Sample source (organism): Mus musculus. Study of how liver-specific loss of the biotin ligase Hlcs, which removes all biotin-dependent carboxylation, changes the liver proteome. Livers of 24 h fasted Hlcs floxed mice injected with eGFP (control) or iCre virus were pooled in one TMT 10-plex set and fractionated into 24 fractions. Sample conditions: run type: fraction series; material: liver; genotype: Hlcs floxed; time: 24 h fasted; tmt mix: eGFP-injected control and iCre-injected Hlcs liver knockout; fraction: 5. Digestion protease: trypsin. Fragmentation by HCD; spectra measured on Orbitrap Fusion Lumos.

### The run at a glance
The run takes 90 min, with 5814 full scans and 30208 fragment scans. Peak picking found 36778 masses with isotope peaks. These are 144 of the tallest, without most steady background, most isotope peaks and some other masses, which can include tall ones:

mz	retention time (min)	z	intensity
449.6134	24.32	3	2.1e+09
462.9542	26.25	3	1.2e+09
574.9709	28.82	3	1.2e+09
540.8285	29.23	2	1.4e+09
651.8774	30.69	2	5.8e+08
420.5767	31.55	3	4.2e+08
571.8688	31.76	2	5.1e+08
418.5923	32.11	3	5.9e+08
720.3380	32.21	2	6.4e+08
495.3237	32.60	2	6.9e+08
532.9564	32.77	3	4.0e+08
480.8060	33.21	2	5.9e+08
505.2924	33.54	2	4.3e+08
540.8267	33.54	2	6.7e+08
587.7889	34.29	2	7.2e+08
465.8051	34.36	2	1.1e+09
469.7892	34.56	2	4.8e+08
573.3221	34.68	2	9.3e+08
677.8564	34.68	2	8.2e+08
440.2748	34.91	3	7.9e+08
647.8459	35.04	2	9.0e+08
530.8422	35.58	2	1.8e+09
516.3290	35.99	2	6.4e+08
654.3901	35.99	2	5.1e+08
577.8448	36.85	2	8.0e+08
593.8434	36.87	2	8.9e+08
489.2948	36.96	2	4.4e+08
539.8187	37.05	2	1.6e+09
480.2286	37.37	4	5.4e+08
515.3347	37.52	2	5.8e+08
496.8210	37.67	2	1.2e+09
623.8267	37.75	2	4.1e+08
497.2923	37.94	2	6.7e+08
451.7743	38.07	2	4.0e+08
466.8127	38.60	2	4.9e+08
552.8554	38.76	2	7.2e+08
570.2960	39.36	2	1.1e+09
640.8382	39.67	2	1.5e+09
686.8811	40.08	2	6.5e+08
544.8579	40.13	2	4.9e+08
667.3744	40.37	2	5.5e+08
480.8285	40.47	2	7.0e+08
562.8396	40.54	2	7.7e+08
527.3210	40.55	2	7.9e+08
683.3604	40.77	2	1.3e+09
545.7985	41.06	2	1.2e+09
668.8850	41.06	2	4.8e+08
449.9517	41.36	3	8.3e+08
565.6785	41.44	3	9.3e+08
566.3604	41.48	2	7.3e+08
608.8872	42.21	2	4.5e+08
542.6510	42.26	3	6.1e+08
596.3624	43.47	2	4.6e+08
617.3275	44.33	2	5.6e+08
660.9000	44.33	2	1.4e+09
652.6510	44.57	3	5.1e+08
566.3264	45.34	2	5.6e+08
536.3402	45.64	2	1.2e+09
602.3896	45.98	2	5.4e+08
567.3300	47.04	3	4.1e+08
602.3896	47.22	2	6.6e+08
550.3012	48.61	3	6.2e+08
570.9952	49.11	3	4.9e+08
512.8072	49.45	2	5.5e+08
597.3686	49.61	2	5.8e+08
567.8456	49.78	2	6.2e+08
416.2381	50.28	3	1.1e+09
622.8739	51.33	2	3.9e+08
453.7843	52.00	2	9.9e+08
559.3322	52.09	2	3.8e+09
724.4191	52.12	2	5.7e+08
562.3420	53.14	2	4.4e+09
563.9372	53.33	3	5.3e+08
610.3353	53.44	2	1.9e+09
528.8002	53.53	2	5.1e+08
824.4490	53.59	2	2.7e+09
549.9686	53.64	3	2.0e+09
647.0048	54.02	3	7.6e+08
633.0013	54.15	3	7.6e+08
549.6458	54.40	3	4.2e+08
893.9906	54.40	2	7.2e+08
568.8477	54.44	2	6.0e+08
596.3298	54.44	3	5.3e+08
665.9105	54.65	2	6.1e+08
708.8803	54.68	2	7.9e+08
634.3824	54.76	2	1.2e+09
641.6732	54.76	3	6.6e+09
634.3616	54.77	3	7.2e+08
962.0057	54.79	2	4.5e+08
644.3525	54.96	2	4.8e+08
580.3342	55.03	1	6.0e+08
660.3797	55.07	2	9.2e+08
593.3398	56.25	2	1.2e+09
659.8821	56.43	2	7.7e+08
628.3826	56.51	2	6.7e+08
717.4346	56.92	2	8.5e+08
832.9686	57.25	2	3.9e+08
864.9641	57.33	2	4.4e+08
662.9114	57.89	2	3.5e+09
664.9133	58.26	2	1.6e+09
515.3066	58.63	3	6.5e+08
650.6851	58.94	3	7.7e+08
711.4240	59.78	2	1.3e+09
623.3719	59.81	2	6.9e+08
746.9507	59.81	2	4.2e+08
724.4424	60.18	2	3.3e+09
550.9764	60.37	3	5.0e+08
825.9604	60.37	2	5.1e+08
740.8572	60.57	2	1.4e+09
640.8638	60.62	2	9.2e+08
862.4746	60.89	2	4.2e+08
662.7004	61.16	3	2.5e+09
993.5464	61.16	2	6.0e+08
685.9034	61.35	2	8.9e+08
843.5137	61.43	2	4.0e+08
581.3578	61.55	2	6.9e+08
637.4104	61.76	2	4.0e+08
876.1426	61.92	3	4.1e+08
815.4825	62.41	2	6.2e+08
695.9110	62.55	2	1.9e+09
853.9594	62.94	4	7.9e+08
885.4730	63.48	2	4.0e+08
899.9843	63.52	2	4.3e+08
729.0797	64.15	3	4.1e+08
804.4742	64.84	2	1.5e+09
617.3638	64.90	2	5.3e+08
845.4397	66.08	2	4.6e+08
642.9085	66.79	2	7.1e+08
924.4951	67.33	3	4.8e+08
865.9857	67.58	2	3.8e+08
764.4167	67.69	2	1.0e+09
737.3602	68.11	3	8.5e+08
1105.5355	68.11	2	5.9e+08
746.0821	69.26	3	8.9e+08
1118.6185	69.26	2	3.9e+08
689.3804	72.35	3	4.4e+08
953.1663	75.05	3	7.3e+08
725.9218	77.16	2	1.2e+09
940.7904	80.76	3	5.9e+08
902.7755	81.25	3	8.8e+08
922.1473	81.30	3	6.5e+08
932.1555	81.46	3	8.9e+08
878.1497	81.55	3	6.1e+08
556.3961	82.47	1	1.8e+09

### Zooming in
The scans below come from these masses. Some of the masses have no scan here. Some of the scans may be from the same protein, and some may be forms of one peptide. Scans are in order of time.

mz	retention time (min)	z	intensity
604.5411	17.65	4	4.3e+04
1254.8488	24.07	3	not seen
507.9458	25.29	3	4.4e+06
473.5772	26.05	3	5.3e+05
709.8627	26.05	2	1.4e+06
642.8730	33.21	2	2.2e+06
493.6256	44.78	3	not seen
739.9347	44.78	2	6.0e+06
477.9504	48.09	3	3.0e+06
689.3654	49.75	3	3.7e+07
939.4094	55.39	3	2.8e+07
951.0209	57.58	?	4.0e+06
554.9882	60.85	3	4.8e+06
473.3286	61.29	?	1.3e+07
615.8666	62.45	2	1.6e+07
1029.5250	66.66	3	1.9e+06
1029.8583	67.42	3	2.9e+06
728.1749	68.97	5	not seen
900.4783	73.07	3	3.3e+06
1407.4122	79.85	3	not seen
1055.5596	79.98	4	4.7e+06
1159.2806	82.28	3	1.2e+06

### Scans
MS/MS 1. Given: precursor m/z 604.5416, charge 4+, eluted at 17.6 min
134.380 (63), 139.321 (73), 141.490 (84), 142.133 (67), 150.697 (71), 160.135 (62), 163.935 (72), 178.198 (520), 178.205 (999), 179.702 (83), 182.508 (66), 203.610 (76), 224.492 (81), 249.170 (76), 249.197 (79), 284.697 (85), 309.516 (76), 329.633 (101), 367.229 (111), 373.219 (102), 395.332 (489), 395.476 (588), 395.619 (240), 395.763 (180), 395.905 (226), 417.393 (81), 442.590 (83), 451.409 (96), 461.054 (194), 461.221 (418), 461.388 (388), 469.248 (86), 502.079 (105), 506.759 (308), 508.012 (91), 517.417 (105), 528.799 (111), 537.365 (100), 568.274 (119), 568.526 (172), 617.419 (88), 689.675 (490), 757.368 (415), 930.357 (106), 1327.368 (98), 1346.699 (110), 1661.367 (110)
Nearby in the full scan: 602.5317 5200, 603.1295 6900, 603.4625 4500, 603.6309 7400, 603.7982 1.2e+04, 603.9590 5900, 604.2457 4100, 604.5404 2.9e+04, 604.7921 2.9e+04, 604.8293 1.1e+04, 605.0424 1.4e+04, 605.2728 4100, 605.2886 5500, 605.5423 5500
Assignment: none found

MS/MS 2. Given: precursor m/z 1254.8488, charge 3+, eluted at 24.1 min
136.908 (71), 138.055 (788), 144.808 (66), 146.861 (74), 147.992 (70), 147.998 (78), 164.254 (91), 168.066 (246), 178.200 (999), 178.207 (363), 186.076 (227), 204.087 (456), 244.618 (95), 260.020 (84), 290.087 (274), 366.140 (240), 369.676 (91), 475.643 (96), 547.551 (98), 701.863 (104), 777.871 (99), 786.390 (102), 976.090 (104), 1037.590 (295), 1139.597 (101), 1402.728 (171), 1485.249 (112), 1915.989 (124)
Assignment: unknown

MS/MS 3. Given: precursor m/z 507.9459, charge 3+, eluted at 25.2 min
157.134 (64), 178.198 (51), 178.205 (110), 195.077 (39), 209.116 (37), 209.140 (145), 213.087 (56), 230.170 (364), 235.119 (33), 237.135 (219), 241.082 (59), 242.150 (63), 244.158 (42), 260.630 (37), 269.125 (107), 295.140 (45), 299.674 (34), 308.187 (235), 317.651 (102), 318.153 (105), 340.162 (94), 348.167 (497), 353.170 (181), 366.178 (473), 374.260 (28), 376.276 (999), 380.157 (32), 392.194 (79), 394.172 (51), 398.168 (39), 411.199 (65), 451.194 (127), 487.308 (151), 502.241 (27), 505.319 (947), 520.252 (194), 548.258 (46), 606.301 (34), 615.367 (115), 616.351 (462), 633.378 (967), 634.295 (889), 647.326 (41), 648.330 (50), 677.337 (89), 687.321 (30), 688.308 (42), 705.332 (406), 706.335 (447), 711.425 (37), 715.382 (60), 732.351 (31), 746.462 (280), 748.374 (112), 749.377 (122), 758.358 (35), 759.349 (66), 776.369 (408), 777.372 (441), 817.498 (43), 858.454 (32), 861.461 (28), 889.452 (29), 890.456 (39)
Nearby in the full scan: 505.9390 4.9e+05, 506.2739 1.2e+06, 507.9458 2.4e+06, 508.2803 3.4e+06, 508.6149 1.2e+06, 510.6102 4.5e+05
Assignment: HVEPGNAAIQEK[TMT6plex] (99%)
Fragment assignments:
157.134 64 unassigned
178.198 51 unassigned
178.205 110 unassigned
195.077 39 unassigned
209.116 37 unassigned
209.140 145 a2
213.087 56 unassigned
230.170 364 whole tag
235.119 33 unassigned
237.135 219 b2
241.082 59 unassigned
242.150 63 internal IQ
244.158 42 y2-H2O²⁺
260.630 37 b5²⁺
269.125 107 internal PGN
295.140 45 unassigned
299.674 34 unassigned
308.187 235 y3-H2O²⁺
317.651 102 b6²⁺
318.153 105 unassigned
340.162 94 internal PGNA
348.167 497 b3-H2O
353.170 181 b7²⁺
366.178 473 b3
374.260 28 unassigned
376.276 999 y1
380.157 32 unassigned
392.194 79 unassigned
394.172 51 unassigned
398.168 39 internal EPGN
411.199 65 internal PGNAA
451.194 127 unassigned
487.308 151 y2-H2O
502.241 27 b5-H2O
505.319 947 y2
520.252 194 b5
548.258 46 unassigned
606.301 34 a6
615.367 115 y3-H2O
616.351 462 y3-NH3
633.378 967 y3
634.295 889 b6
647.326 41 unassigned
648.330 50 unassigned
677.337 89 a7
687.321 30 b7-H2O
688.308 42 b7-NH3
705.332 406 b7
706.335 447 unassigned
711.425 37 unassigned
715.382 60 unassigned
732.351 31 unassigned
746.462 280 y4
748.374 112 a8
749.377 122 unassigned
758.358 35 b8-H2O
759.349 66 b8-NH3
776.369 408 b8
777.372 441 unassigned
817.498 43 y5
858.454 32 unassigned
861.461 28 a9
889.452 29 b9
890.456 39 unassigned

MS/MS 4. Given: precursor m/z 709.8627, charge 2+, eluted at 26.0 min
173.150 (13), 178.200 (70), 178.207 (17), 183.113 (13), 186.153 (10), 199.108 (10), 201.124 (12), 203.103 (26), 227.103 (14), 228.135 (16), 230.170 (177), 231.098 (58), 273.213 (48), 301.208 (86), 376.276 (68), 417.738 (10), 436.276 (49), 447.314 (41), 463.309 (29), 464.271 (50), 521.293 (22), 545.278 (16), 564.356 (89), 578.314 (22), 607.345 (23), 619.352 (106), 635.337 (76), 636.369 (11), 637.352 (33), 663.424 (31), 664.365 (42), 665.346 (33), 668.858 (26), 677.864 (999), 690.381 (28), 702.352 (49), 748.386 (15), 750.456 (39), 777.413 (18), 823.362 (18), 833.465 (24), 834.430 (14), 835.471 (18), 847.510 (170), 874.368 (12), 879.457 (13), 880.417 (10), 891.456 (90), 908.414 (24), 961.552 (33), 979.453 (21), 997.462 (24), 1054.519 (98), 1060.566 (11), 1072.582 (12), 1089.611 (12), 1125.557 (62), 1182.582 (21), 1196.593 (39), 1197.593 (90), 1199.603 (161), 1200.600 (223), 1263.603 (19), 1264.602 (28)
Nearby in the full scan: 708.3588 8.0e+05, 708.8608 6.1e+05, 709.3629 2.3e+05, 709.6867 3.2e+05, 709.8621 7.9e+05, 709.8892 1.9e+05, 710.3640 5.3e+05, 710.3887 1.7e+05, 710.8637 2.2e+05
Assignment: [TMT6plex]-AYGGSM[Oxidation]C[Carbamidomethyl]AK[TMT6plex] (90%)
Fragment assignments:
173.150 13 unassigned
178.200 70 unassigned
178.207 17 unassigned
183.113 13 unassigned
186.153 10 unassigned
199.108 10 unassigned
201.124 12 unassigned
203.103 26 unassigned
227.103 14 unassigned
228.135 16 unassigned
230.170 177 whole tag
231.098 58 unassigned
273.213 48 a1
301.208 86 b1
376.276 68 y1
417.738 10 unassigned
436.276 49 a2
447.314 41 y2
463.309 29 unassigned
464.271 50 b2
521.293 22 b3
545.278 16 unassigned
564.356 89 unassigned
578.314 22 b4
607.345 23 y3
619.352 106 unassigned
635.337 76 unassigned
636.369 11 unassigned
637.352 33 a5
663.424 31 unassigned
664.365 42 unassigned
665.346 33 b5
668.858 26 unassigned
677.864 999 p-CH4SO²⁺
690.381 28 y4-CH4SO
702.352 49 unassigned
748.386 15 b6-CH4SO
750.456 39 unassigned
777.413 18 y5-CH4SO
823.362 18 unassigned
833.465 24 unassigned
834.430 14 y6-CH4SO
835.471 18 unassigned
847.510 170 unassigned
874.368 12 unassigned
879.457 13 unassigned
880.417 10 y6-H2O
891.456 90 y7-CH4SO
908.414 24 b7-CH4SO
961.552 33 unassigned
979.453 21 b8-CH4SO
997.462 24 unassigned
1054.519 98 y8-CH4SO
1060.566 11 unassigned
1072.582 12 unassigned
1089.611 12 unassigned
1125.557 62 unassigned
1182.582 21 unassigned
1196.593 39 unassigned
1197.593 90 unassigned
1199.603 161 unassigned
1200.600 223 unassigned
1263.603 19 unassigned
1264.602 28 unassigned

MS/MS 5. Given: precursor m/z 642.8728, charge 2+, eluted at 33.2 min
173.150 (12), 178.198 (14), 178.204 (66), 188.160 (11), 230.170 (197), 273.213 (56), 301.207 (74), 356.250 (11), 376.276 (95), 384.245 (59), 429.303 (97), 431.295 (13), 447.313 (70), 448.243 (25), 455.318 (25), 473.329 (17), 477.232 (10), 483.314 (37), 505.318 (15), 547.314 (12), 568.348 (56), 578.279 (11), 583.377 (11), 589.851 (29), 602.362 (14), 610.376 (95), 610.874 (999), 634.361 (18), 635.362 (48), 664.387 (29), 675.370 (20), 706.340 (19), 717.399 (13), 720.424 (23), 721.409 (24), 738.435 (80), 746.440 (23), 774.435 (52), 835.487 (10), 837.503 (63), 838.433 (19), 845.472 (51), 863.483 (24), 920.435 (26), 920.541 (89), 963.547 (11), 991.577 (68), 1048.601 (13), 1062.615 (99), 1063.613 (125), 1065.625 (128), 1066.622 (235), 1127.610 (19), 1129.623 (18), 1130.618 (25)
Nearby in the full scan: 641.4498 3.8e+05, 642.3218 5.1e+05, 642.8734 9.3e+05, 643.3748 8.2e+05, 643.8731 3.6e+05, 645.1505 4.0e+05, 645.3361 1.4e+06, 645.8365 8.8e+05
Assignment: [TMT6plex]-AM[Oxidation]VQYAK[TMT6plex] (99%)
Fragment assignments:
173.150 12 unassigned
178.198 14 unassigned
178.204 66 unassigned
188.160 11 unassigned
230.170 197 whole tag
273.213 56 a1
301.207 74 b1
356.250 11 unassigned
376.276 95 y1
384.245 59 b2-CH4SO
429.303 97 y2-H2O
431.295 13 unassigned
447.313 70 y2
448.243 25 b2
455.318 25 unassigned
473.329 17 unassigned
477.232 10 unassigned
483.314 37 b3-CH4SO
505.318 15 unassigned
547.314 12 b3
568.348 56 unassigned
578.279 11 unassigned
583.377 11 unassigned
589.851 29 unassigned
602.362 14 unassigned
610.376 95 y3
610.874 999 p-CH4SO²⁺
634.361 18 p-NH3²⁺
635.362 48 unassigned
664.387 29 unassigned
675.370 20 b4
706.340 19 unassigned
717.399 13 unassigned
720.424 23 y4-H2O
721.409 24 y4-NH3
738.435 80 y4
746.440 23 unassigned
774.435 52 b5-CH4SO
835.487 10 unassigned
837.503 63 y5
838.433 19 b5
845.472 51 b6-CH4SO
863.483 24 unassigned
920.435 26 unassigned
920.541 89 y6-CH4SO
963.547 11 unassigned
991.577 68 unassigned
1048.601 13 unassigned
1062.615 99 unassigned
1063.613 125 unassigned
1065.625 128 unassigned
1066.622 235 unassigned
1127.610 19 unassigned
1129.623 18 unassigned
1130.618 25 unassigned

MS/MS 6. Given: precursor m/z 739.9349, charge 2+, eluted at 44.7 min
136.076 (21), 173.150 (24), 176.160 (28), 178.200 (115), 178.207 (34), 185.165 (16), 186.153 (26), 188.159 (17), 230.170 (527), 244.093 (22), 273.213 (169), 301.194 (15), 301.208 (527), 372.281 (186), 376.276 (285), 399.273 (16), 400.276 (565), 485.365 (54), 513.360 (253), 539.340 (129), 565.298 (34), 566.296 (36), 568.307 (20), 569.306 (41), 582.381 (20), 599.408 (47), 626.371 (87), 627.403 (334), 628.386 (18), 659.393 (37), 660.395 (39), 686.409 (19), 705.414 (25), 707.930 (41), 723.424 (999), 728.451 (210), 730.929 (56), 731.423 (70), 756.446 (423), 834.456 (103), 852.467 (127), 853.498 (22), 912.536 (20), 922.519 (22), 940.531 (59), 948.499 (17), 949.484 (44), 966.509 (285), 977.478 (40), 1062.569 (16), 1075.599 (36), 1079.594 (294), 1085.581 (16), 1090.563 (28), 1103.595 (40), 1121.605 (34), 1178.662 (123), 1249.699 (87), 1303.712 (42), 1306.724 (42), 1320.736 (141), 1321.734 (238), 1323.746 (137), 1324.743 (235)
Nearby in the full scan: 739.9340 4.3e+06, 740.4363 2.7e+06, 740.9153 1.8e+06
Assignment: [TMT6plex]-AVINEPSYK[TMT6plex] (99%)
Fragment assignments:
136.076 21 Imm-Y
173.150 24 unassigned
176.160 28 unassigned
178.200 115 unassigned
178.207 34 unassigned
185.165 16 unassigned
186.153 26 unassigned
188.159 17 unassigned
230.170 527 whole tag
244.093 22 internal NE
273.213 169 a1
301.194 15 unassigned
301.208 527 b1
372.281 186 a2
376.276 285 y1
399.273 16 unassigned
400.276 565 b2
485.365 54 a3
513.360 253 b3
539.340 129 y2
565.298 34 unassigned
566.296 36 unassigned
568.307 20 unassigned
569.306 41 unassigned
582.381 20 unassigned
599.408 47 a4
626.371 87 y3
627.403 334 b4
628.386 18 unassigned
659.393 37 unassigned
660.395 39 unassigned
686.409 19 unassigned
705.414 25 y4-H2O
707.930 41 unassigned
723.424 999 y4
728.451 210 a5
730.929 56 p-H2O²⁺
731.423 70 p-NH3²⁺
756.446 423 b5
834.456 103 y5-H2O
852.467 127 y5
853.498 22 b6
912.536 20 a7
922.519 22 b7-H2O
940.531 59 b7
948.499 17 y6-H2O
949.484 44 y6-NH3
966.509 285 y6
977.478 40 unassigned
1062.569 16 y7-NH3
1075.599 36 a8
1079.594 294 y7
1085.581 16 b8-H2O
1090.563 28 unassigned
1103.595 40 b8
1121.605 34 unassigned
1178.662 123 y8
1249.699 87 unassigned
1303.712 42 unassigned
1306.724 42 unassigned
1320.736 141 unassigned
1321.734 238 unassigned
1323.746 137 unassigned
1324.743 235 unassigned

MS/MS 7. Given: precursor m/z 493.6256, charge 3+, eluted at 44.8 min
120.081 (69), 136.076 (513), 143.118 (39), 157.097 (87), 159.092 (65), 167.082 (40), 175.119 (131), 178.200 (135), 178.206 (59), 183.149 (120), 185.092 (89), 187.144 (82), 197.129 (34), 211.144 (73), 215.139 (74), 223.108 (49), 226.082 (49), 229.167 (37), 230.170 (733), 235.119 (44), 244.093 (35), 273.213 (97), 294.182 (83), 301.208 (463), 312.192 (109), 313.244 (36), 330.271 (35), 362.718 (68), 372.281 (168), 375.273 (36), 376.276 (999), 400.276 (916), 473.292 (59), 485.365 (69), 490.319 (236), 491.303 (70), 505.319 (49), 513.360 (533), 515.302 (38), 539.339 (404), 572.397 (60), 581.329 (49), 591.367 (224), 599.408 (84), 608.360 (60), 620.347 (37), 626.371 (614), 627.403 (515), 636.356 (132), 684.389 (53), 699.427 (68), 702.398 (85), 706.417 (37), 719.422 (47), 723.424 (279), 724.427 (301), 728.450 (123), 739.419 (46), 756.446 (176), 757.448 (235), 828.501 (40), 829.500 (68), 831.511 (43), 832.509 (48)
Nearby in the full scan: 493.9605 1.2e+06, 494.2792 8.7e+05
Same neutral mass as scan 6, in a different charge state and at about the same time. Recurring here: that scan's b2, b3, b4, b5, y1, y2, y3 and y4.
Assignment: [TMT6plex]-AVINEPSYK[TMT6plex] (99%)
Fragment assignments:
120.081 69 unassigned
136.076 513 Imm-Y
143.118 39 unassigned
157.097 87 internal PS-CO
159.092 65 unassigned
167.082 40 internal PS-H2O
175.119 131 unassigned
178.200 135 unassigned
178.206 59 unassigned
183.149 120 unassigned
185.092 89 internal PS
187.144 82 unassigned
197.129 34 unassigned
211.144 73 unassigned
215.139 74 unassigned
223.108 49 unassigned
226.082 49 internal NE-H2O
229.167 37 unassigned
230.170 733 whole tag
235.119 44 unassigned
244.093 35 internal NE
273.213 97 a1
294.182 83 unassigned
301.208 463 b1
312.192 109 unassigned
313.244 36 unassigned
330.271 35 unassigned
362.718 68 unassigned
372.281 168 a2
375.273 36 unassigned
376.276 999 y1
400.276 916 b2
473.292 59 unassigned
485.365 69 a3
490.319 236 unassigned
491.303 70 unassigned
505.319 49 unassigned
513.360 533 b3
515.302 38 unassigned
539.339 404 y2
572.397 60 unassigned
581.329 49 unassigned
591.367 224 unassigned
599.408 84 a4
608.360 60 y3-H2O
620.347 37 unassigned
626.371 614 y3
627.403 515 b4
636.356 132 unassigned
684.389 53 unassigned
699.427 68 unassigned
702.398 85 unassigned
706.417 37 unassigned
719.422 47 unassigned
723.424 279 y4
724.427 301 unassigned
728.450 123 a5
739.419 46 b5-NH3
756.446 176 b5
757.448 235 unassigned
828.501 40 unassigned
829.500 68 unassigned
831.511 43 unassigned
832.509 48 unassigned

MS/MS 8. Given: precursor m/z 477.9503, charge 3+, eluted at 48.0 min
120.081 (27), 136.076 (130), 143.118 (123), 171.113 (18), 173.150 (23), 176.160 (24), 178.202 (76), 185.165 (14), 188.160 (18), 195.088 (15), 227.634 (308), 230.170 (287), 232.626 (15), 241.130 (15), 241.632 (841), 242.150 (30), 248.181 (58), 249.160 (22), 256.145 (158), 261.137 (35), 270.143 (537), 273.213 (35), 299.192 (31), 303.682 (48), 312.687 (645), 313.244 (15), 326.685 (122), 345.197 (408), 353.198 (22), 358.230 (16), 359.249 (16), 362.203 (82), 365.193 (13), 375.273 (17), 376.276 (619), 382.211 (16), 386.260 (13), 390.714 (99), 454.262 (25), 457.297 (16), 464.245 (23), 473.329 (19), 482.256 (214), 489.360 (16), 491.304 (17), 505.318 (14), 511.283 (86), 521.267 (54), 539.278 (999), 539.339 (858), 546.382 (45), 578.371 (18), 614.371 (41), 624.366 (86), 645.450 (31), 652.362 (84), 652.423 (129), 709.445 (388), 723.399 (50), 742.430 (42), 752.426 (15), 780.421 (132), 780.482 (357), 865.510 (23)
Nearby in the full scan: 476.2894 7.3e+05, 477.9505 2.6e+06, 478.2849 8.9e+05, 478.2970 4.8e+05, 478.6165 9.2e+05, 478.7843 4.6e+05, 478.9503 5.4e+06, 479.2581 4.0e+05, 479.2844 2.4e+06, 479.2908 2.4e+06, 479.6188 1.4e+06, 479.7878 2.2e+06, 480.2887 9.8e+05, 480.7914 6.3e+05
Assignment: [TMT6plex]-N[Deamidated]HGIAGLYK[TMT6plex] (99%)
Fragment assignments:
120.081 27 unassigned
136.076 130 Imm-Y
143.118 123 internal GI-CO
171.113 18 internal GI
173.150 23 unassigned
176.160 24 unassigned
178.202 76 unassigned
185.165 14 unassigned
188.160 18 unassigned
195.088 15 internal HG
227.634 308 unassigned
230.170 287 whole tag
232.626 15 b2-H2O²⁺
241.130 15 unassigned
241.632 841 b2²⁺
242.150 30 internal GIA
248.181 58 unassigned
249.160 22 unassigned
256.145 158 unassigned
261.137 35 b3-H2O²⁺
270.143 537 b3²⁺
273.213 35 unassigned
299.192 31 unassigned
303.682 48 unassigned
312.687 645 unassigned
313.244 15 unassigned
326.685 122 b4²⁺
345.197 408 b1
353.198 22 b5-H2O²⁺
358.230 16 unassigned
359.249 16 y1-NH3
362.203 82 b5²⁺
365.193 13 unassigned
375.273 17 unassigned
376.276 619 y1
382.211 16 unassigned
386.260 13 unassigned
390.714 99 b6²⁺
454.262 25 a2
457.297 16 unassigned
464.245 23 b2-H2O
473.329 19 unassigned
482.256 214 b2
489.360 16 unassigned
491.304 17 unassigned
505.318 14 unassigned
511.283 86 a3
521.267 54 b3-H2O
539.278 999 b3
539.339 858 y2
546.382 45 unassigned
578.371 18 unassigned
614.371 41 unassigned
624.366 86 a4
645.450 31 unassigned
652.362 84 b4
652.423 129 y3
709.445 388 y4
723.399 50 b5
742.430 42 unassigned
752.426 15 a6
780.421 132 b6
780.482 357 y5
865.510 23 unassigned

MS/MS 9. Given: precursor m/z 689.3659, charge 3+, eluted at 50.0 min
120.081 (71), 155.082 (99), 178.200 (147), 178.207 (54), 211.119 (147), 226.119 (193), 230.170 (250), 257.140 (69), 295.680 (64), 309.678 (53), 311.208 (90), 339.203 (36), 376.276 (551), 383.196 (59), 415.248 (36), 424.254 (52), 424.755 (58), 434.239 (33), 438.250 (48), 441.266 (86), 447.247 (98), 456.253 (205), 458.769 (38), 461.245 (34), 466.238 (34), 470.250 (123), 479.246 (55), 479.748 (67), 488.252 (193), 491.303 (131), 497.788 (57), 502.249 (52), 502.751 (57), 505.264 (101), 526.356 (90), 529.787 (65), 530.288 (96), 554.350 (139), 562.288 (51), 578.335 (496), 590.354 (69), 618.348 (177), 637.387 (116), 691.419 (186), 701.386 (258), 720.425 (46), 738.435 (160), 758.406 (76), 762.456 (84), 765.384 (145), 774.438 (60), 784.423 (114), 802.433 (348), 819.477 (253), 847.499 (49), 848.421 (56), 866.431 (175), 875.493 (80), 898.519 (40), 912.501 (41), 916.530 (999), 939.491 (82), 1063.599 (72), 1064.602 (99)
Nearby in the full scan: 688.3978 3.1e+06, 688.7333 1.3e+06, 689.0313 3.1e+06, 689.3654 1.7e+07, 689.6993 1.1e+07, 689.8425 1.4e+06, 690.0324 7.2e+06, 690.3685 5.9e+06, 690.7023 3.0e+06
Assignment: [TMT6plex]-M[Oxidation]QIM[Oxidation]THFPGAISDK[TMT6plex] (99%)
Fragment assignments:
120.081 71 Imm-F
155.082 99 internal PG
178.200 147 unassigned
178.207 54 unassigned
211.119 147 unassigned
226.119 193 internal PGA
230.170 250 whole tag
257.140 69 unassigned
295.680 64 unassigned
309.678 53 unassigned
311.208 90 unassigned
339.203 36 internal PGAI
376.276 551 y1
383.196 59 unassigned
415.248 36 unassigned
424.254 52 unassigned
424.755 58 unassigned
434.239 33 unassigned
438.250 48 unassigned
441.266 86 b2-CH4SO
447.247 98 unassigned
456.253 205 unassigned
458.769 38 y7²⁺
461.245 34 unassigned
466.238 34 unassigned
470.250 123 unassigned
479.246 55 unassigned
479.748 67 unassigned
488.252 193 unassigned
491.303 131 y2
497.788 57 unassigned
502.249 52 b6²⁺
502.751 57 b6²⁺ M+1
505.264 101 b2
526.356 90 unassigned
529.787 65 unassigned
530.288 96 unassigned
554.350 139 b3-CH4SO
562.288 51 unassigned
578.335 496 y3
590.354 69 a3
618.348 177 b3
637.387 116 unassigned
691.419 186 y4
701.386 258 b4-CH4SO
720.425 46 unassigned
738.435 160 unassigned
758.406 76 unassigned
762.456 84 y5
765.384 145 b4
774.438 60 unassigned
784.423 114 unassigned
802.433 348 b5-CH4SO
819.477 253 y6
847.499 49 unassigned
848.421 56 b5-H2O
866.431 175 b5
875.493 80 unassigned
898.519 40 y7-H2O
912.501 41 unassigned
916.530 999 y7
939.491 82 b6-CH4SO
1063.599 72 y8
1064.602 99 unassigned

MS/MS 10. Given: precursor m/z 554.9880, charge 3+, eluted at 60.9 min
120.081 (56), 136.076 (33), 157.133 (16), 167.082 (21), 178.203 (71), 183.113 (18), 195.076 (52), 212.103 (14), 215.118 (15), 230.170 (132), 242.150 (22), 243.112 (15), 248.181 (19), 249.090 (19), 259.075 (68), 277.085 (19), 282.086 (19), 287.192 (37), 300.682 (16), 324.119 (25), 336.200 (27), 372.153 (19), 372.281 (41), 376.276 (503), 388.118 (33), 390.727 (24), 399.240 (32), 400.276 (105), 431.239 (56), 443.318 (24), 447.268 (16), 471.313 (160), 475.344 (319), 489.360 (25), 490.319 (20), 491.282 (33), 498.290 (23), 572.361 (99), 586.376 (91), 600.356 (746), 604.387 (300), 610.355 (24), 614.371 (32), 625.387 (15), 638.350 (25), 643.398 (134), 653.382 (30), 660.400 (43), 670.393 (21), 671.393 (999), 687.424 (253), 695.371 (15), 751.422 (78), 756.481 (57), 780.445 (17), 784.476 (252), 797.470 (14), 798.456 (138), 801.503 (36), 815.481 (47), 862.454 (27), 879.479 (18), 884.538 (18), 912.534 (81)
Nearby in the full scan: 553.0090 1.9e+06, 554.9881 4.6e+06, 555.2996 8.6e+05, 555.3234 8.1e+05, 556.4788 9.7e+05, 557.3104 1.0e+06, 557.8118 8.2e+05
Assignment: [TMT6plex]-GLAEALQM[Oxidation]EVK[TMT6plex] (99%)
Fragment assignments:
120.081 56 unassigned
136.076 33 unassigned
157.133 16 unassigned
167.082 21 unassigned
178.203 71 unassigned
183.113 18 unassigned
195.076 52 unassigned
212.103 14 unassigned
215.118 15 unassigned
230.170 132 whole tag
242.150 22 internal LQ
243.112 15 unassigned
248.181 19 unassigned
249.090 19 internal M[Oxidation]E-CO
259.075 68 internal M[Oxidation]E-H2O
277.085 19 internal M[Oxidation]E
282.086 19 unassigned
287.192 37 b1
300.682 16 unassigned
324.119 25 unassigned
336.200 27 unassigned
372.153 19 unassigned
372.281 41 a2
376.276 503 y1
388.118 33 unassigned
390.727 24 unassigned
399.240 32 unassigned
400.276 105 b2
431.239 56 y5-H2O²⁺
443.318 24 a3
447.268 16 unassigned
471.313 160 b3
475.344 319 y2
489.360 25 unassigned
490.319 20 unassigned
491.282 33 unassigned
498.290 23 unassigned
572.361 99 a4
586.376 91 y3-H2O
600.356 746 b4
604.387 300 y3
610.355 24 unassigned
614.371 32 unassigned
625.387 15 unassigned
638.350 25 unassigned
643.398 134 a5
653.382 30 b5-H2O
660.400 43 unassigned
670.393 21 unassigned
671.393 999 b5
687.424 253 y4-CH4SO
695.371 15 unassigned
751.422 78 y4
756.481 57 a6
780.445 17 unassigned
784.476 252 b6
797.470 14 unassigned
798.456 138 unassigned
801.503 36 unassigned
815.481 47 y5-CH4SO
862.454 27 y5-NH3
879.479 18 y5
884.538 18 a7
912.534 81 b7

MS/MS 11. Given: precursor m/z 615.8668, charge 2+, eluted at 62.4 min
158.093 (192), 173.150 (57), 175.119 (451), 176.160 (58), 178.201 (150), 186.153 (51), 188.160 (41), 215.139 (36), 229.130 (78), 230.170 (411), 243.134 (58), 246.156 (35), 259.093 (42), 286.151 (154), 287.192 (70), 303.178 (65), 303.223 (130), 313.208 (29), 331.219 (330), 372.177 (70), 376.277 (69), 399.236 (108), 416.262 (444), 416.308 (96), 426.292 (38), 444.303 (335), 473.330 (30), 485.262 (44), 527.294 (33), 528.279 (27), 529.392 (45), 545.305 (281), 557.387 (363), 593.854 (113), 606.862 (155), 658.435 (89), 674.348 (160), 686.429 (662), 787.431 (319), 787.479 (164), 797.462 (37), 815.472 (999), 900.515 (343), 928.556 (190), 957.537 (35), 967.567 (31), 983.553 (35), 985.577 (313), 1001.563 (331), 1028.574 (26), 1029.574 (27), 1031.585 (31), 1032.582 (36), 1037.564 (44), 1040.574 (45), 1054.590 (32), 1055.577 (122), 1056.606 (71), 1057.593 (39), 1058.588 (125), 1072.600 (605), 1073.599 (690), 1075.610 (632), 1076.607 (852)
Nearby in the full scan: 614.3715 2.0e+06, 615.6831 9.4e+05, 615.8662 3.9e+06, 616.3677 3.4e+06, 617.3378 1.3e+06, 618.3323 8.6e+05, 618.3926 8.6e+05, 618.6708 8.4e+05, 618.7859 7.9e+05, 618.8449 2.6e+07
Assignment: [TMT6plex]-TILEELGAR (99%)
Fragment assignments:
158.093 192 y1-NH3
173.150 57 unassigned
175.119 451 y1
176.160 58 unassigned
178.201 150 unassigned
186.153 51 unassigned
188.160 41 unassigned
215.139 36 internal LE-CO
229.130 78 y2-NH3
230.170 411 whole tag
243.134 58 internal LE
246.156 35 y2
259.093 42 internal EE
286.151 154 y3-NH3
287.192 70 unassigned
303.178 65 y3
303.223 130 a1
313.208 29 unassigned
331.219 330 b1
372.177 70 internal LEE
376.277 69 unassigned
399.236 108 y4-NH3
416.262 444 y4
416.308 96 a2
426.292 38 b2-H2O
444.303 335 b2
473.330 30 unassigned
485.262 44 internal ILEE
527.294 33 y5-H2O
528.279 27 y5-NH3
529.392 45 a3
545.305 281 y5
557.387 363 b3
593.854 113 unassigned
606.862 155 p-H2O²⁺
658.435 89 a4
674.348 160 y6
686.429 662 b4
787.431 319 y7
787.479 164 a5
797.462 37 b5-H2O
815.472 999 b5
900.515 343 y8
928.556 190 b6
957.537 35 unassigned
967.567 31 b7-H2O
983.553 35 unassigned
985.577 313 b7
1001.563 331 unassigned
1028.574 26 unassigned
1029.574 27 unassigned
1031.585 31 unassigned
1032.582 36 unassigned
1037.564 44 unassigned
1040.574 45 unassigned
1054.590 32 unassigned
1055.577 122 unassigned
1056.606 71 b8
1057.593 39 unassigned
1058.588 125 unassigned
1072.600 605 unassigned
1073.599 690 unassigned
1075.610 632 unassigned
1076.607 852 unassigned

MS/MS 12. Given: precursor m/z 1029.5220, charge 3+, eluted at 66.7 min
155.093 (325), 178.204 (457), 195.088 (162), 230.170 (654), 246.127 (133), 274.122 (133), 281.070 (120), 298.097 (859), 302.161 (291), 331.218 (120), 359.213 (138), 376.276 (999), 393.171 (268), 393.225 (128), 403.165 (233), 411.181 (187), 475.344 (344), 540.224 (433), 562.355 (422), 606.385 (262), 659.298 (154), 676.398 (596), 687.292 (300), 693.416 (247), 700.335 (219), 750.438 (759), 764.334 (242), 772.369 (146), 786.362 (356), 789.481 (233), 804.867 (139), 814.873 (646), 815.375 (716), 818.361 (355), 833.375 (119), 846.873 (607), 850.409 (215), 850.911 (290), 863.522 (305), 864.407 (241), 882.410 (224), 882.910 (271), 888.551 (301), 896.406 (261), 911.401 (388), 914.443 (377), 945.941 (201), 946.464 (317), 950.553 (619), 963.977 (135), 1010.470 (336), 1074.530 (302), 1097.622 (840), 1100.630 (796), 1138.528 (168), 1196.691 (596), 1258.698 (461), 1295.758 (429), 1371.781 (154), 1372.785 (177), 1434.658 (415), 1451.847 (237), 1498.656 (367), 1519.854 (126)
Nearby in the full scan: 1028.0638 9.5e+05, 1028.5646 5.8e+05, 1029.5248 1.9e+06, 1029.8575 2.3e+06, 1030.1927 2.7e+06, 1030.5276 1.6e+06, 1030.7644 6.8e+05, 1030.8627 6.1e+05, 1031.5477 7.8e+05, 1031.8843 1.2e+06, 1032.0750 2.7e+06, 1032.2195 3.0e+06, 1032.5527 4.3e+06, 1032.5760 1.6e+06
Assignment: [TMT6plex]-EM[Oxidation]EEFVQSSGEHGVVVFSLGSMVK[TMT6plex] (99%)
Fragment assignments:
155.093 325 unassigned
178.204 457 unassigned
195.088 162 internal HG
230.170 654 whole tag
246.127 133 unassigned
274.122 133 unassigned
281.070 120 unassigned
298.097 859 unassigned
302.161 291 unassigned
331.218 120 a1
359.213 138 b1
376.276 999 y1
393.171 268 unassigned
393.225 128 internal HGVV
403.165 233 unassigned
411.181 187 unassigned
475.344 344 y2
540.224 433 unassigned
562.355 422 unassigned
606.385 262 y3
659.298 154 unassigned
676.398 596 unassigned
687.292 300 unassigned
693.416 247 y4
700.335 219 b4-CH4SO
750.438 759 y5
764.334 242 b4
772.369 146 unassigned
786.362 356 unassigned
789.481 233 unassigned
804.867 139 unassigned
814.873 646 unassigned
815.375 716 unassigned
818.361 355 b12²⁺
833.375 119 unassigned
846.873 607 b13²⁺
850.409 215 unassigned
850.911 290 unassigned
863.522 305 y6
864.407 241 unassigned
882.410 224 unassigned
882.910 271 unassigned
888.551 301 unassigned
896.406 261 b14²⁺
911.401 388 b5
914.443 377 unassigned
945.941 201 b15²⁺
946.464 317 unassigned
950.553 619 y7
963.977 135 unassigned
1010.470 336 b6
1074.530 302 b7-CH4SO
1097.622 840 y8
1100.630 796 unassigned
1138.528 168 b7
1196.691 596 y9
1258.698 461 unassigned
1295.758 429 y10
1371.781 154 unassigned
1372.785 177 unassigned
1434.658 415 b11-CH4SO
1451.847 237 y12
1498.656 367 b11
1519.854 126 unassigned

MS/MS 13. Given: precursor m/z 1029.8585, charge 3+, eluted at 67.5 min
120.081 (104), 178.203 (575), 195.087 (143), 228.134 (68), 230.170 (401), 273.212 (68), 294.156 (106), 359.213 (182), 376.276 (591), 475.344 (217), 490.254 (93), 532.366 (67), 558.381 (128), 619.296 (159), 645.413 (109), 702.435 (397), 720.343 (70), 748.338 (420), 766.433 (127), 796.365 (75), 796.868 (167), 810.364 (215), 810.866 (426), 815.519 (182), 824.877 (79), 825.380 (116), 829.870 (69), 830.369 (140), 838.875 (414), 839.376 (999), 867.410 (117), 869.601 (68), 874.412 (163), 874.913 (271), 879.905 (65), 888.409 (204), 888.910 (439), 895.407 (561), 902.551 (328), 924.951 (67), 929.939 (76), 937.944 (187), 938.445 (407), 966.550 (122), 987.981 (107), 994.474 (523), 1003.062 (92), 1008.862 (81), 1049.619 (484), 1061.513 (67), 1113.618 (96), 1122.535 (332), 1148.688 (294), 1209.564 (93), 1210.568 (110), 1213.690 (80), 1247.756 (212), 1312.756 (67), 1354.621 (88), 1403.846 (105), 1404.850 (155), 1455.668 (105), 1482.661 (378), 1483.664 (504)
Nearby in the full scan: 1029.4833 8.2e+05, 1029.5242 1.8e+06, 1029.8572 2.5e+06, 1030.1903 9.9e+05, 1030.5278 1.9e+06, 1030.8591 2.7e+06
Assignment: [TMT6plex]-EMEEFVQSSGEHGVVVFSLGSM[Oxidation]VK[TMT6plex] with an M+1 precursor (99%)
Fragment assignments:
120.081 104 Imm-F
178.203 575 unassigned
195.087 143 unassigned
228.134 68 unassigned
230.170 401 whole tag
273.212 68 unassigned
294.156 106 internal HGV
359.213 182 b1
376.276 591 y1
475.344 217 y2
490.254 93 b2
532.366 67 unassigned
558.381 128 y3-CH4SO
619.296 159 b3
645.413 109 y4-CH4SO
702.435 397 y5-CH4SO
720.343 70 a4
748.338 420 b4
766.433 127 y5
796.365 75 unassigned
796.868 167 unassigned
810.364 215 b12²⁺
810.866 426 b12²⁺ M+1
815.519 182 y6-CH4SO
824.877 79 unassigned
825.380 116 unassigned
829.870 69 b13-H2O²⁺
830.369 140 b13-NH3²⁺
838.875 414 b13²⁺
839.376 999 b13²⁺ M+1
867.410 117 a5
869.601 68 unassigned
874.412 163 unassigned
874.913 271 unassigned
879.905 65 unassigned
888.409 204 b14²⁺
888.910 439 b14²⁺ M+1
895.407 561 b5
902.551 328 y7-CH4SO
924.951 67 unassigned
929.939 76 unassigned
937.944 187 b15²⁺
938.445 407 b15²⁺ M+1
966.550 122 y7
987.981 107 unassigned
994.474 523 b6
1003.062 92 unassigned
1008.862 81 unassigned
1049.619 484 y8-CH4SO
1061.513 67 unassigned
1113.618 96 y8
1122.535 332 b7
1148.688 294 y9-CH4SO
1209.564 93 b8
1210.568 110 b8 M+1
1213.690 80 unassigned
1247.756 212 y10-CH4SO
1312.756 67 unassigned
1354.621 88 unassigned
1403.846 105 y12-CH4SO
1404.850 155 y12-CH4SO M+1
1455.668 105 unassigned
1482.661 378 b11
1483.664 504 b11 M+1

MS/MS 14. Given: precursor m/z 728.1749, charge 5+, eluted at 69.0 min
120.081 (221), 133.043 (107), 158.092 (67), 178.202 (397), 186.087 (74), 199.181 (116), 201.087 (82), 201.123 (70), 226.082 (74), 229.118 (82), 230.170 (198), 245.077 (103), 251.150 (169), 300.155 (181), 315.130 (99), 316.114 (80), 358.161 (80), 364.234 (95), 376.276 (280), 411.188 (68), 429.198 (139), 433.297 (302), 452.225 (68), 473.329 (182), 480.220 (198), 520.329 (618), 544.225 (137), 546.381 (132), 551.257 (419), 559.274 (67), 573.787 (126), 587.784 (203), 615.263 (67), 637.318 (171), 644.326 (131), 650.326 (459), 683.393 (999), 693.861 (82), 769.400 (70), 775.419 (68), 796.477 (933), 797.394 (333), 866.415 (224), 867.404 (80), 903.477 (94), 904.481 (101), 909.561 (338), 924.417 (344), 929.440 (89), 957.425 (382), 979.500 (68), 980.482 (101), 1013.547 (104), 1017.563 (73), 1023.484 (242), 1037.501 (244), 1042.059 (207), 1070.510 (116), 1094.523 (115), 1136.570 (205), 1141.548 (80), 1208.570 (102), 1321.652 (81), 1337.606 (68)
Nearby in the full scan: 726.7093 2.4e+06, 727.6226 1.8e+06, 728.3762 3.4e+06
Assignment: DNLHAVFC[Carbamidomethyl]LAENAVGPNATRPDDIHLLYSGK[TMT6plex] (98%)
Fragment assignments:
120.081 221 Imm-F
133.043 107 Imm-C(cam)
158.092 67 internal NA-CO
178.202 397 unassigned
186.087 74 internal NA
199.181 116 unassigned
201.087 82 internal AE
201.123 70 internal DI-CO
226.082 74 unassigned
229.118 82 internal DI
230.170 198 whole tag
245.077 103 unassigned
251.150 169 internal LH
300.155 181 unassigned
315.130 99 internal AEN
316.114 80 unassigned
358.161 80 unassigned
364.234 95 internal IHL
376.276 280 y1
411.188 68 unassigned
429.198 139 unassigned
433.297 302 y2
452.225 68 a4
473.329 182 unassigned
480.220 198 b4
520.329 618 y3
544.225 137 unassigned
546.381 132 unassigned
551.257 419 b5
559.274 67 unassigned
573.787 126 unassigned
587.784 203 unassigned
615.263 67 unassigned
637.318 171 unassigned
644.326 131 unassigned
650.326 459 b6
683.393 999 y4
693.861 82 unassigned
769.400 70 a7
775.419 68 unassigned
796.477 933 y5
797.394 333 b7
866.415 224 unassigned
867.404 80 unassigned
903.477 94 unassigned
904.481 101 unassigned
909.561 338 y6
924.417 344 unassigned
929.440 89 unassigned
957.425 382 b8
979.500 68 unassigned
980.482 101 unassigned
1013.547 104 y16²⁺
1017.563 73 unassigned
1023.484 242 unassigned
1037.501 244 unassigned
1042.059 207 y17²⁺
1070.510 116 b9
1094.523 115 unassigned
1136.570 205 unassigned
1141.548 80 b10
1208.570 102 unassigned
1321.652 81 unassigned
1337.606 68 unassigned

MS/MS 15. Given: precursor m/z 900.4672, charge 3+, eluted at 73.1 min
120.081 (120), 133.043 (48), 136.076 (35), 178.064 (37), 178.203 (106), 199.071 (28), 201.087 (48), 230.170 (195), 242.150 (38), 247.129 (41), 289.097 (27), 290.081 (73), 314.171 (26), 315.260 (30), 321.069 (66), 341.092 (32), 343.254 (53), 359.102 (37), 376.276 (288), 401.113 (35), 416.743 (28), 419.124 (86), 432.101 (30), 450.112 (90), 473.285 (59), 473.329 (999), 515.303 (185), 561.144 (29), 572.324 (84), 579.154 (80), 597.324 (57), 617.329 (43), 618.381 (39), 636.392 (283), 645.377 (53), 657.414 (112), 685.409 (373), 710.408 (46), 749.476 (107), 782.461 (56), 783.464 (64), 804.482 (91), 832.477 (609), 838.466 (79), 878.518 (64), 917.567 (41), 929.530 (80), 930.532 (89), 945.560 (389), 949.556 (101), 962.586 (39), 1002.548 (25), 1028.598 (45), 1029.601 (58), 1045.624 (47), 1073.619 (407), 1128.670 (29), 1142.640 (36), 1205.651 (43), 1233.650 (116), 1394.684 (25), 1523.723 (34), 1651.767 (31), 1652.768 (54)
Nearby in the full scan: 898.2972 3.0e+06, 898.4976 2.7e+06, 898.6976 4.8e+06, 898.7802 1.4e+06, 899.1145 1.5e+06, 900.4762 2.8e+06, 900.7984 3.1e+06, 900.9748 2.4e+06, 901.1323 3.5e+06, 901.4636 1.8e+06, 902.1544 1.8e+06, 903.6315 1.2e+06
Assignment: [TMT6plex]-LGDGLFLQC[Carbamidomethyl]C[Carbamidomethyl]EEVAELYPK[TMT6plex] (99%)
Fragment assignments:
120.081 120 Imm-F
133.043 48 Imm-C(cam)
136.076 35 Imm-Y
178.064 37 unassigned
178.203 106 unassigned
199.071 28 unassigned
201.087 48 internal AE
230.170 195 whole tag
242.150 38 internal LQ
247.129 41 unassigned
289.097 27 internal QC[Carbamidomethyl]
290.081 73 internal C[Carbamidomethyl]E
314.171 26 internal AEL
315.260 30 a1
321.069 66 internal C[Carbamidomethyl]C[Carbamidomethyl]
341.092 32 unassigned
343.254 53 b1
359.102 37 unassigned
376.276 288 y1
401.113 35 internal C[Carbamidomethyl]EE-H2O
416.743 28 unassigned
419.124 86 internal C[Carbamidomethyl]EE
432.101 30 internal C[Carbamidomethyl]C[Carbamidomethyl]E-H2O
450.112 90 internal C[Carbamidomethyl]C[Carbamidomethyl]E
473.285 59 unassigned
473.329 999 y2
515.303 185 b3
561.144 29 unassigned
572.324 84 b4
579.154 80 internal C[Carbamidomethyl]C[Carbamidomethyl]EE
597.324 57 unassigned
617.329 43 unassigned
618.381 39 y3-H2O
636.392 283 y3
645.377 53 unassigned
657.414 112 a5
685.409 373 b5
710.408 46 unassigned
749.476 107 y4
782.461 56 unassigned
783.464 64 unassigned
804.482 91 a6
832.477 609 b6
838.466 79 unassigned
878.518 64 y5
917.567 41 a7
929.530 80 unassigned
930.532 89 unassigned
945.560 389 b7
949.556 101 y6
962.586 39 unassigned
1002.548 25 unassigned
1028.598 45 unassigned
1029.601 58 unassigned
1045.624 47 a8
1073.619 407 b8
1128.670 29 unassigned
1142.640 36 unassigned
1205.651 43 a9
1233.650 116 b9
1394.684 25 unassigned
1523.723 34 unassigned
1651.767 31 b12
1652.768 54 b12 M+1

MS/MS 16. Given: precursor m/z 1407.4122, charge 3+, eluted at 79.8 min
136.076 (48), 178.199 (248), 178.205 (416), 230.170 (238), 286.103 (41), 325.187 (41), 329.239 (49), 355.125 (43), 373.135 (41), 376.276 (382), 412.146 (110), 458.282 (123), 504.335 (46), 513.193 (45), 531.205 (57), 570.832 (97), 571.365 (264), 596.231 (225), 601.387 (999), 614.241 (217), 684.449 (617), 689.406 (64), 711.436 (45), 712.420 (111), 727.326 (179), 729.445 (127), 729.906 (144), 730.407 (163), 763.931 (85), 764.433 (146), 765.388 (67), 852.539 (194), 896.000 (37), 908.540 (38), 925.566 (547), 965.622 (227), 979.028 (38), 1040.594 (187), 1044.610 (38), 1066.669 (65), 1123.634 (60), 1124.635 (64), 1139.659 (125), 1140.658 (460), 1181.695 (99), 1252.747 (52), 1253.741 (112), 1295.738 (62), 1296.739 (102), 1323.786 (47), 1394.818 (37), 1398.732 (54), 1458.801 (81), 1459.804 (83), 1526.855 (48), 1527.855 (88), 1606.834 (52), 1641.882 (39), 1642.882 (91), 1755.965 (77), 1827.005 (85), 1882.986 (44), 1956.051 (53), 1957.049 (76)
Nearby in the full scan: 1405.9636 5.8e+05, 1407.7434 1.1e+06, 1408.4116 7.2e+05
Assignment: [TMT6plex]-VELLPALTDNYM[Oxidation]YLIIDEDTQEAAIVDPVQPQK[TMT6plex] with an M+1 precursor (98%)
Fragment assignments:
136.076 48 Imm-Y
178.199 248 unassigned
178.205 416 unassigned
230.170 238 whole tag
286.103 41 unassigned
325.187 41 internal PVQ
329.239 49 b1
355.125 43 unassigned
373.135 41 unassigned
376.276 382 y1
412.146 110 unassigned
458.282 123 b2
504.335 46 y2
513.193 45 unassigned
531.205 57 unassigned
570.832 97 unassigned
571.365 264 b3
596.231 225 unassigned
601.387 999 y3
614.241 217 unassigned
684.449 617 b4
689.406 64 y11-NH3²⁺
711.436 45 y4-H2O
712.420 111 y4-NH3
727.326 179 unassigned
729.445 127 y4
729.906 144 unassigned
730.407 163 unassigned
763.931 85 unassigned
764.433 146 unassigned
765.388 67 unassigned
852.539 194 b6
896.000 37 unassigned
908.540 38 y6-NH3
925.566 547 y6
965.622 227 b7
979.028 38 unassigned
1040.594 187 y7
1044.610 38 unassigned
1066.669 65 b8
1123.634 60 unassigned
1124.635 64 unassigned
1139.659 125 y8
1140.658 460 y8 M+1
1181.695 99 b9
1252.747 52 y9
1253.741 112 y9 M+1
1295.738 62 b10
1296.739 102 b10 M+1
1323.786 47 y10
1394.818 37 y11
1398.732 54 unassigned
1458.801 81 b11
1459.804 83 b11 M+1
1526.855 48 unassigned
1527.855 88 unassigned
1606.834 52 unassigned
1641.882 39 unassigned
1642.882 91 unassigned
1755.965 77 unassigned
1827.005 85 unassigned
1882.986 44 unassigned
1956.051 53 unassigned
1957.049 76 unassigned

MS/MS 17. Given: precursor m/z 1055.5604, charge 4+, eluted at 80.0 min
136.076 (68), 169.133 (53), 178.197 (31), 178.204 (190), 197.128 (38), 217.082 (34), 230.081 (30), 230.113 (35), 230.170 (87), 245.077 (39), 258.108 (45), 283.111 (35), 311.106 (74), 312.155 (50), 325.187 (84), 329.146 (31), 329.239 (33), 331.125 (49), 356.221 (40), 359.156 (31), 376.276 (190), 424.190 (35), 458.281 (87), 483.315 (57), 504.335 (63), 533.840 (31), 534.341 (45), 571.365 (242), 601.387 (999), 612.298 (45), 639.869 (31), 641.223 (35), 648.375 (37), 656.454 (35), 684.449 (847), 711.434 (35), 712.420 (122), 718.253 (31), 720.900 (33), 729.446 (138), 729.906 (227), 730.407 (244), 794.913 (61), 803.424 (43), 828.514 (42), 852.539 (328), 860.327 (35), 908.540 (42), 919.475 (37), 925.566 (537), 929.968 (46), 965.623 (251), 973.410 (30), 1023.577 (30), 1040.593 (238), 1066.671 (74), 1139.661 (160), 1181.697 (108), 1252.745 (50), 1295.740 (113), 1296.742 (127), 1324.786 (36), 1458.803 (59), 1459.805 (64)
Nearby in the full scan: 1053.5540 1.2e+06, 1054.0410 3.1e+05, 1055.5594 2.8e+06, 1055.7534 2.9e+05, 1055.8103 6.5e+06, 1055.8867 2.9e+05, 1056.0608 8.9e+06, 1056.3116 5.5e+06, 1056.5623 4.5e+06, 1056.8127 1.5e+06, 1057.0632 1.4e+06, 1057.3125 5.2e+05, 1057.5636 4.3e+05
Assignment: [TMT6plex]-VELLPALTDNYM[Oxidation]YLIIDEDTQEAAIVDPVQPQK[TMT6plex] (99%)
Fragment assignments:
136.076 68 Imm-Y
169.133 53 internal PV-CO
178.197 31 unassigned
178.204 190 unassigned
197.128 38 internal PV
217.082 34 internal TD
230.081 30 unassigned
230.113 35 internal TQ
230.170 87 whole tag
245.077 39 internal DE
258.108 45 internal QE
283.111 35 internal YM[Oxidation]-CO
311.106 74 internal YM[Oxidation]
312.155 50 internal VDP
325.187 84 internal PVQ
329.146 31 internal QEA
329.239 33 b1
331.125 49 internal TDN
356.221 40 unassigned
359.156 31 internal TQE
376.276 190 y1
424.190 35 internal M[Oxidation]YL
458.281 87 b2
483.315 57 unassigned
504.335 63 y2
533.840 31 unassigned
534.341 45 unassigned
571.365 242 b3
601.387 999 y3
612.298 45 internal PALTDN
639.869 31 unassigned
641.223 35 unassigned
648.375 37 unassigned
656.454 35 a4
684.449 847 b4
711.434 35 y4-H2O
712.420 122 y4-NH3
718.253 31 unassigned
720.900 33 unassigned
729.446 138 y4
729.906 227 unassigned
730.407 244 unassigned
794.913 61 unassigned
803.424 43 unassigned
828.514 42 y5
852.539 328 b6
860.327 35 unassigned
908.540 42 y6-NH3
919.475 37 unassigned
925.566 537 y6
929.968 46 unassigned
965.623 251 b7
973.410 30 unassigned
1023.577 30 unassigned
1040.593 238 y7
1066.671 74 b8
1139.661 160 y8
1181.697 108 b9
1252.745 50 y9
1295.740 113 b10
1296.742 127 b10 M+1
1324.786 36 unassigned
1458.803 59 b11
1459.805 64 b11 M+1

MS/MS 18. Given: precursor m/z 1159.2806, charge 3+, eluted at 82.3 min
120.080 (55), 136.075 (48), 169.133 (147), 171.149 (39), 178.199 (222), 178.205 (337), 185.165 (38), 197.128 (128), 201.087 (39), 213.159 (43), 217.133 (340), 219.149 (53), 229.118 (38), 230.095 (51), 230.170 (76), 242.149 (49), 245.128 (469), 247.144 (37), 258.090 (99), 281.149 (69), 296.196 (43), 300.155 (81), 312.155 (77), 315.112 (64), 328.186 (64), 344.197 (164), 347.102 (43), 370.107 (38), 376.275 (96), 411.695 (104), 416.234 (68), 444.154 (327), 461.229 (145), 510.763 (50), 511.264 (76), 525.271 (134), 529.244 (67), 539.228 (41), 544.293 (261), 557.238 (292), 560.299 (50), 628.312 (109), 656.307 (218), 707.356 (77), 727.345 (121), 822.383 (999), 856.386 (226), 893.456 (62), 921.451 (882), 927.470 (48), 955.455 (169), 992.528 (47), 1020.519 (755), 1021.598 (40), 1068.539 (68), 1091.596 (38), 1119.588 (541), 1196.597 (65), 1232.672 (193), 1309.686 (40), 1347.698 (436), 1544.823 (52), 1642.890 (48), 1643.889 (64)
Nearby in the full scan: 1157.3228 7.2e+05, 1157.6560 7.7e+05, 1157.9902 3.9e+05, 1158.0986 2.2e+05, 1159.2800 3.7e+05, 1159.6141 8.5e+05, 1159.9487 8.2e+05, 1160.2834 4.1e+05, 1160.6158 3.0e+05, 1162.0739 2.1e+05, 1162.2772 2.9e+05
Assignment: [TMT6plex]-DAQYDVVVIDPVVPC[Carbamidomethyl]GELVAEVLQIPFVY (90%)
Fragment assignments:
120.080 55 Imm-F
136.075 48 Imm-Y
169.133 147 internal PV-CO
171.149 39 unassigned
178.199 222 unassigned
178.205 337 unassigned
185.165 38 internal VI-CO
197.128 128 internal PV
201.087 39 internal AE
213.159 43 internal VI
217.133 340 internal PF-CO
219.149 53 internal FV-CO
229.118 38 internal ID
230.095 51 internal PC[Carbamidomethyl]-CO
230.170 76 whole tag
242.149 49 internal LQ
245.128 469 internal PF
247.144 37 internal FV
258.090 99 internal PC[Carbamidomethyl]
281.149 69 y2
296.196 43 internal PVV
300.155 81 internal GEL
312.155 77 internal DPV
315.112 64 internal PC[Carbamidomethyl]G
328.186 64 internal VID
344.197 164 internal PFV
347.102 43 internal C[Carbamidomethyl]GE
370.107 38 unassigned
376.275 96 unassigned
411.695 104 unassigned
416.234 68 b2
444.154 327 internal PC[Carbamidomethyl]GE
461.229 145 unassigned
510.763 50 unassigned
511.264 76 unassigned
525.271 134 y4
529.244 67 unassigned
539.228 41 unassigned
544.293 261 b3
557.238 292 internal PC[Carbamidomethyl]GEL
560.299 50 unassigned
628.312 109 unassigned
656.307 218 internal PC[Carbamidomethyl]GELV
707.356 77 b4
727.345 121 unassigned
822.383 999 b5
856.386 226 unassigned
893.456 62 a6
921.451 882 b6
927.470 48 unassigned
955.455 169 unassigned
992.528 47 a7
1020.519 755 b7
1021.598 40 unassigned
1068.539 68 unassigned
1091.596 38 a8
1119.588 541 b8
1196.597 65 unassigned
1232.672 193 b9
1309.686 40 unassigned
1347.698 436 b10
1544.823 52 unassigned
1642.890 48 b13
1643.889 64 b13 M+1

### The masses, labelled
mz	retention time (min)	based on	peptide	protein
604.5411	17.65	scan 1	unknown	-
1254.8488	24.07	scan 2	unknown	-
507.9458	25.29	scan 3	HVEPGNAAIQEK[TMT6plex]	Hagh
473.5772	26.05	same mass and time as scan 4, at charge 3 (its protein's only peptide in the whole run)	[TMT6plex]-AYGGSM[Oxidation]C[Carbamidomethyl]AK[TMT6plex]	Rpl34 (rests on one peptide)
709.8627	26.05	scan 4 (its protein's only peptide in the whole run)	[TMT6plex]-AYGGSM[Oxidation]C[Carbamidomethyl]AK[TMT6plex]	Rpl34 (rests on one peptide)
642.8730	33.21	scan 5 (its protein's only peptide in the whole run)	[TMT6plex]-AM[Oxidation]VQYAK[TMT6plex]	Bltp3b (rests on one peptide)
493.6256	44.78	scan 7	[TMT6plex]-AVINEPSYK[TMT6plex]	Ugt2a3
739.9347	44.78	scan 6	[TMT6plex]-AVINEPSYK[TMT6plex]	Ugt2a3
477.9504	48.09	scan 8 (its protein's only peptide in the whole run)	[TMT6plex]-N[Deamidated]HGIAGLYK[TMT6plex]	Slc25a22 (rests on one peptide)
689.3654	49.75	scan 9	[TMT6plex]-M[Oxidation]QIM[Oxidation]THFPGAISDK[TMT6plex]	Bdh1
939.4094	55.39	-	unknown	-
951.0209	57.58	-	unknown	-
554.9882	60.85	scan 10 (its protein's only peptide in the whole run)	[TMT6plex]-GLAEALQM[Oxidation]EVK[TMT6plex]	Kdsr (rests on one peptide)
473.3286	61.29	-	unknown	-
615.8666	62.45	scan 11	[TMT6plex]-TILEELGAR	Ugt2a3
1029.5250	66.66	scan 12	[TMT6plex]-EM[Oxidation]EEFVQSSGEHGVVVFSLGSMVK[TMT6plex]	Ugt2a3
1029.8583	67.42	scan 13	[TMT6plex]-EMEEFVQSSGEHGVVVFSLGSM[Oxidation]VK[TMT6plex] with an M+1 precursor	Ugt2a3
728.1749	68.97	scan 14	DNLHAVFC[Carbamidomethyl]LAENAVGPNATRPDDIHLLYSGK[TMT6plex]	Npepl1
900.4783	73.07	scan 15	[TMT6plex]-LGDGLFLQC[Carbamidomethyl]C[Carbamidomethyl]EEVAELYPK[TMT6plex]	Idh3b
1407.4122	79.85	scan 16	[TMT6plex]-VELLPALTDNYM[Oxidation]YLIIDEDTQEAAIVDPVQPQK[TMT6plex] with an M+1 precursor	Hagh
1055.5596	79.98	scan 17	[TMT6plex]-VELLPALTDNYM[Oxidation]YLIIDEDTQEAAIVDPVQPQK[TMT6plex]	Hagh
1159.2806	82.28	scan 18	[TMT6plex]-DAQYDVVVIDPVVPC[Carbamidomethyl]GELVAEVLQIPFVY	Ugt2a3

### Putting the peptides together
- Scans 3, 16 and 17: 2 peptides of Hydroxyacylglutathione hydrolase, mitochondrial (Hagh, Q99KB8). These scans cover residues 52-84 and 234-245 of its 309 residues.
- Scans 6, 7, 11, 12, 13 and 18: 4 peptides of UDP-glucuronosyltransferase 2A3 (Ugt2a3, Q8BWQ1). These scans cover residues 41-49, 142-170, 291-314 and 431-439 of its 534 residues.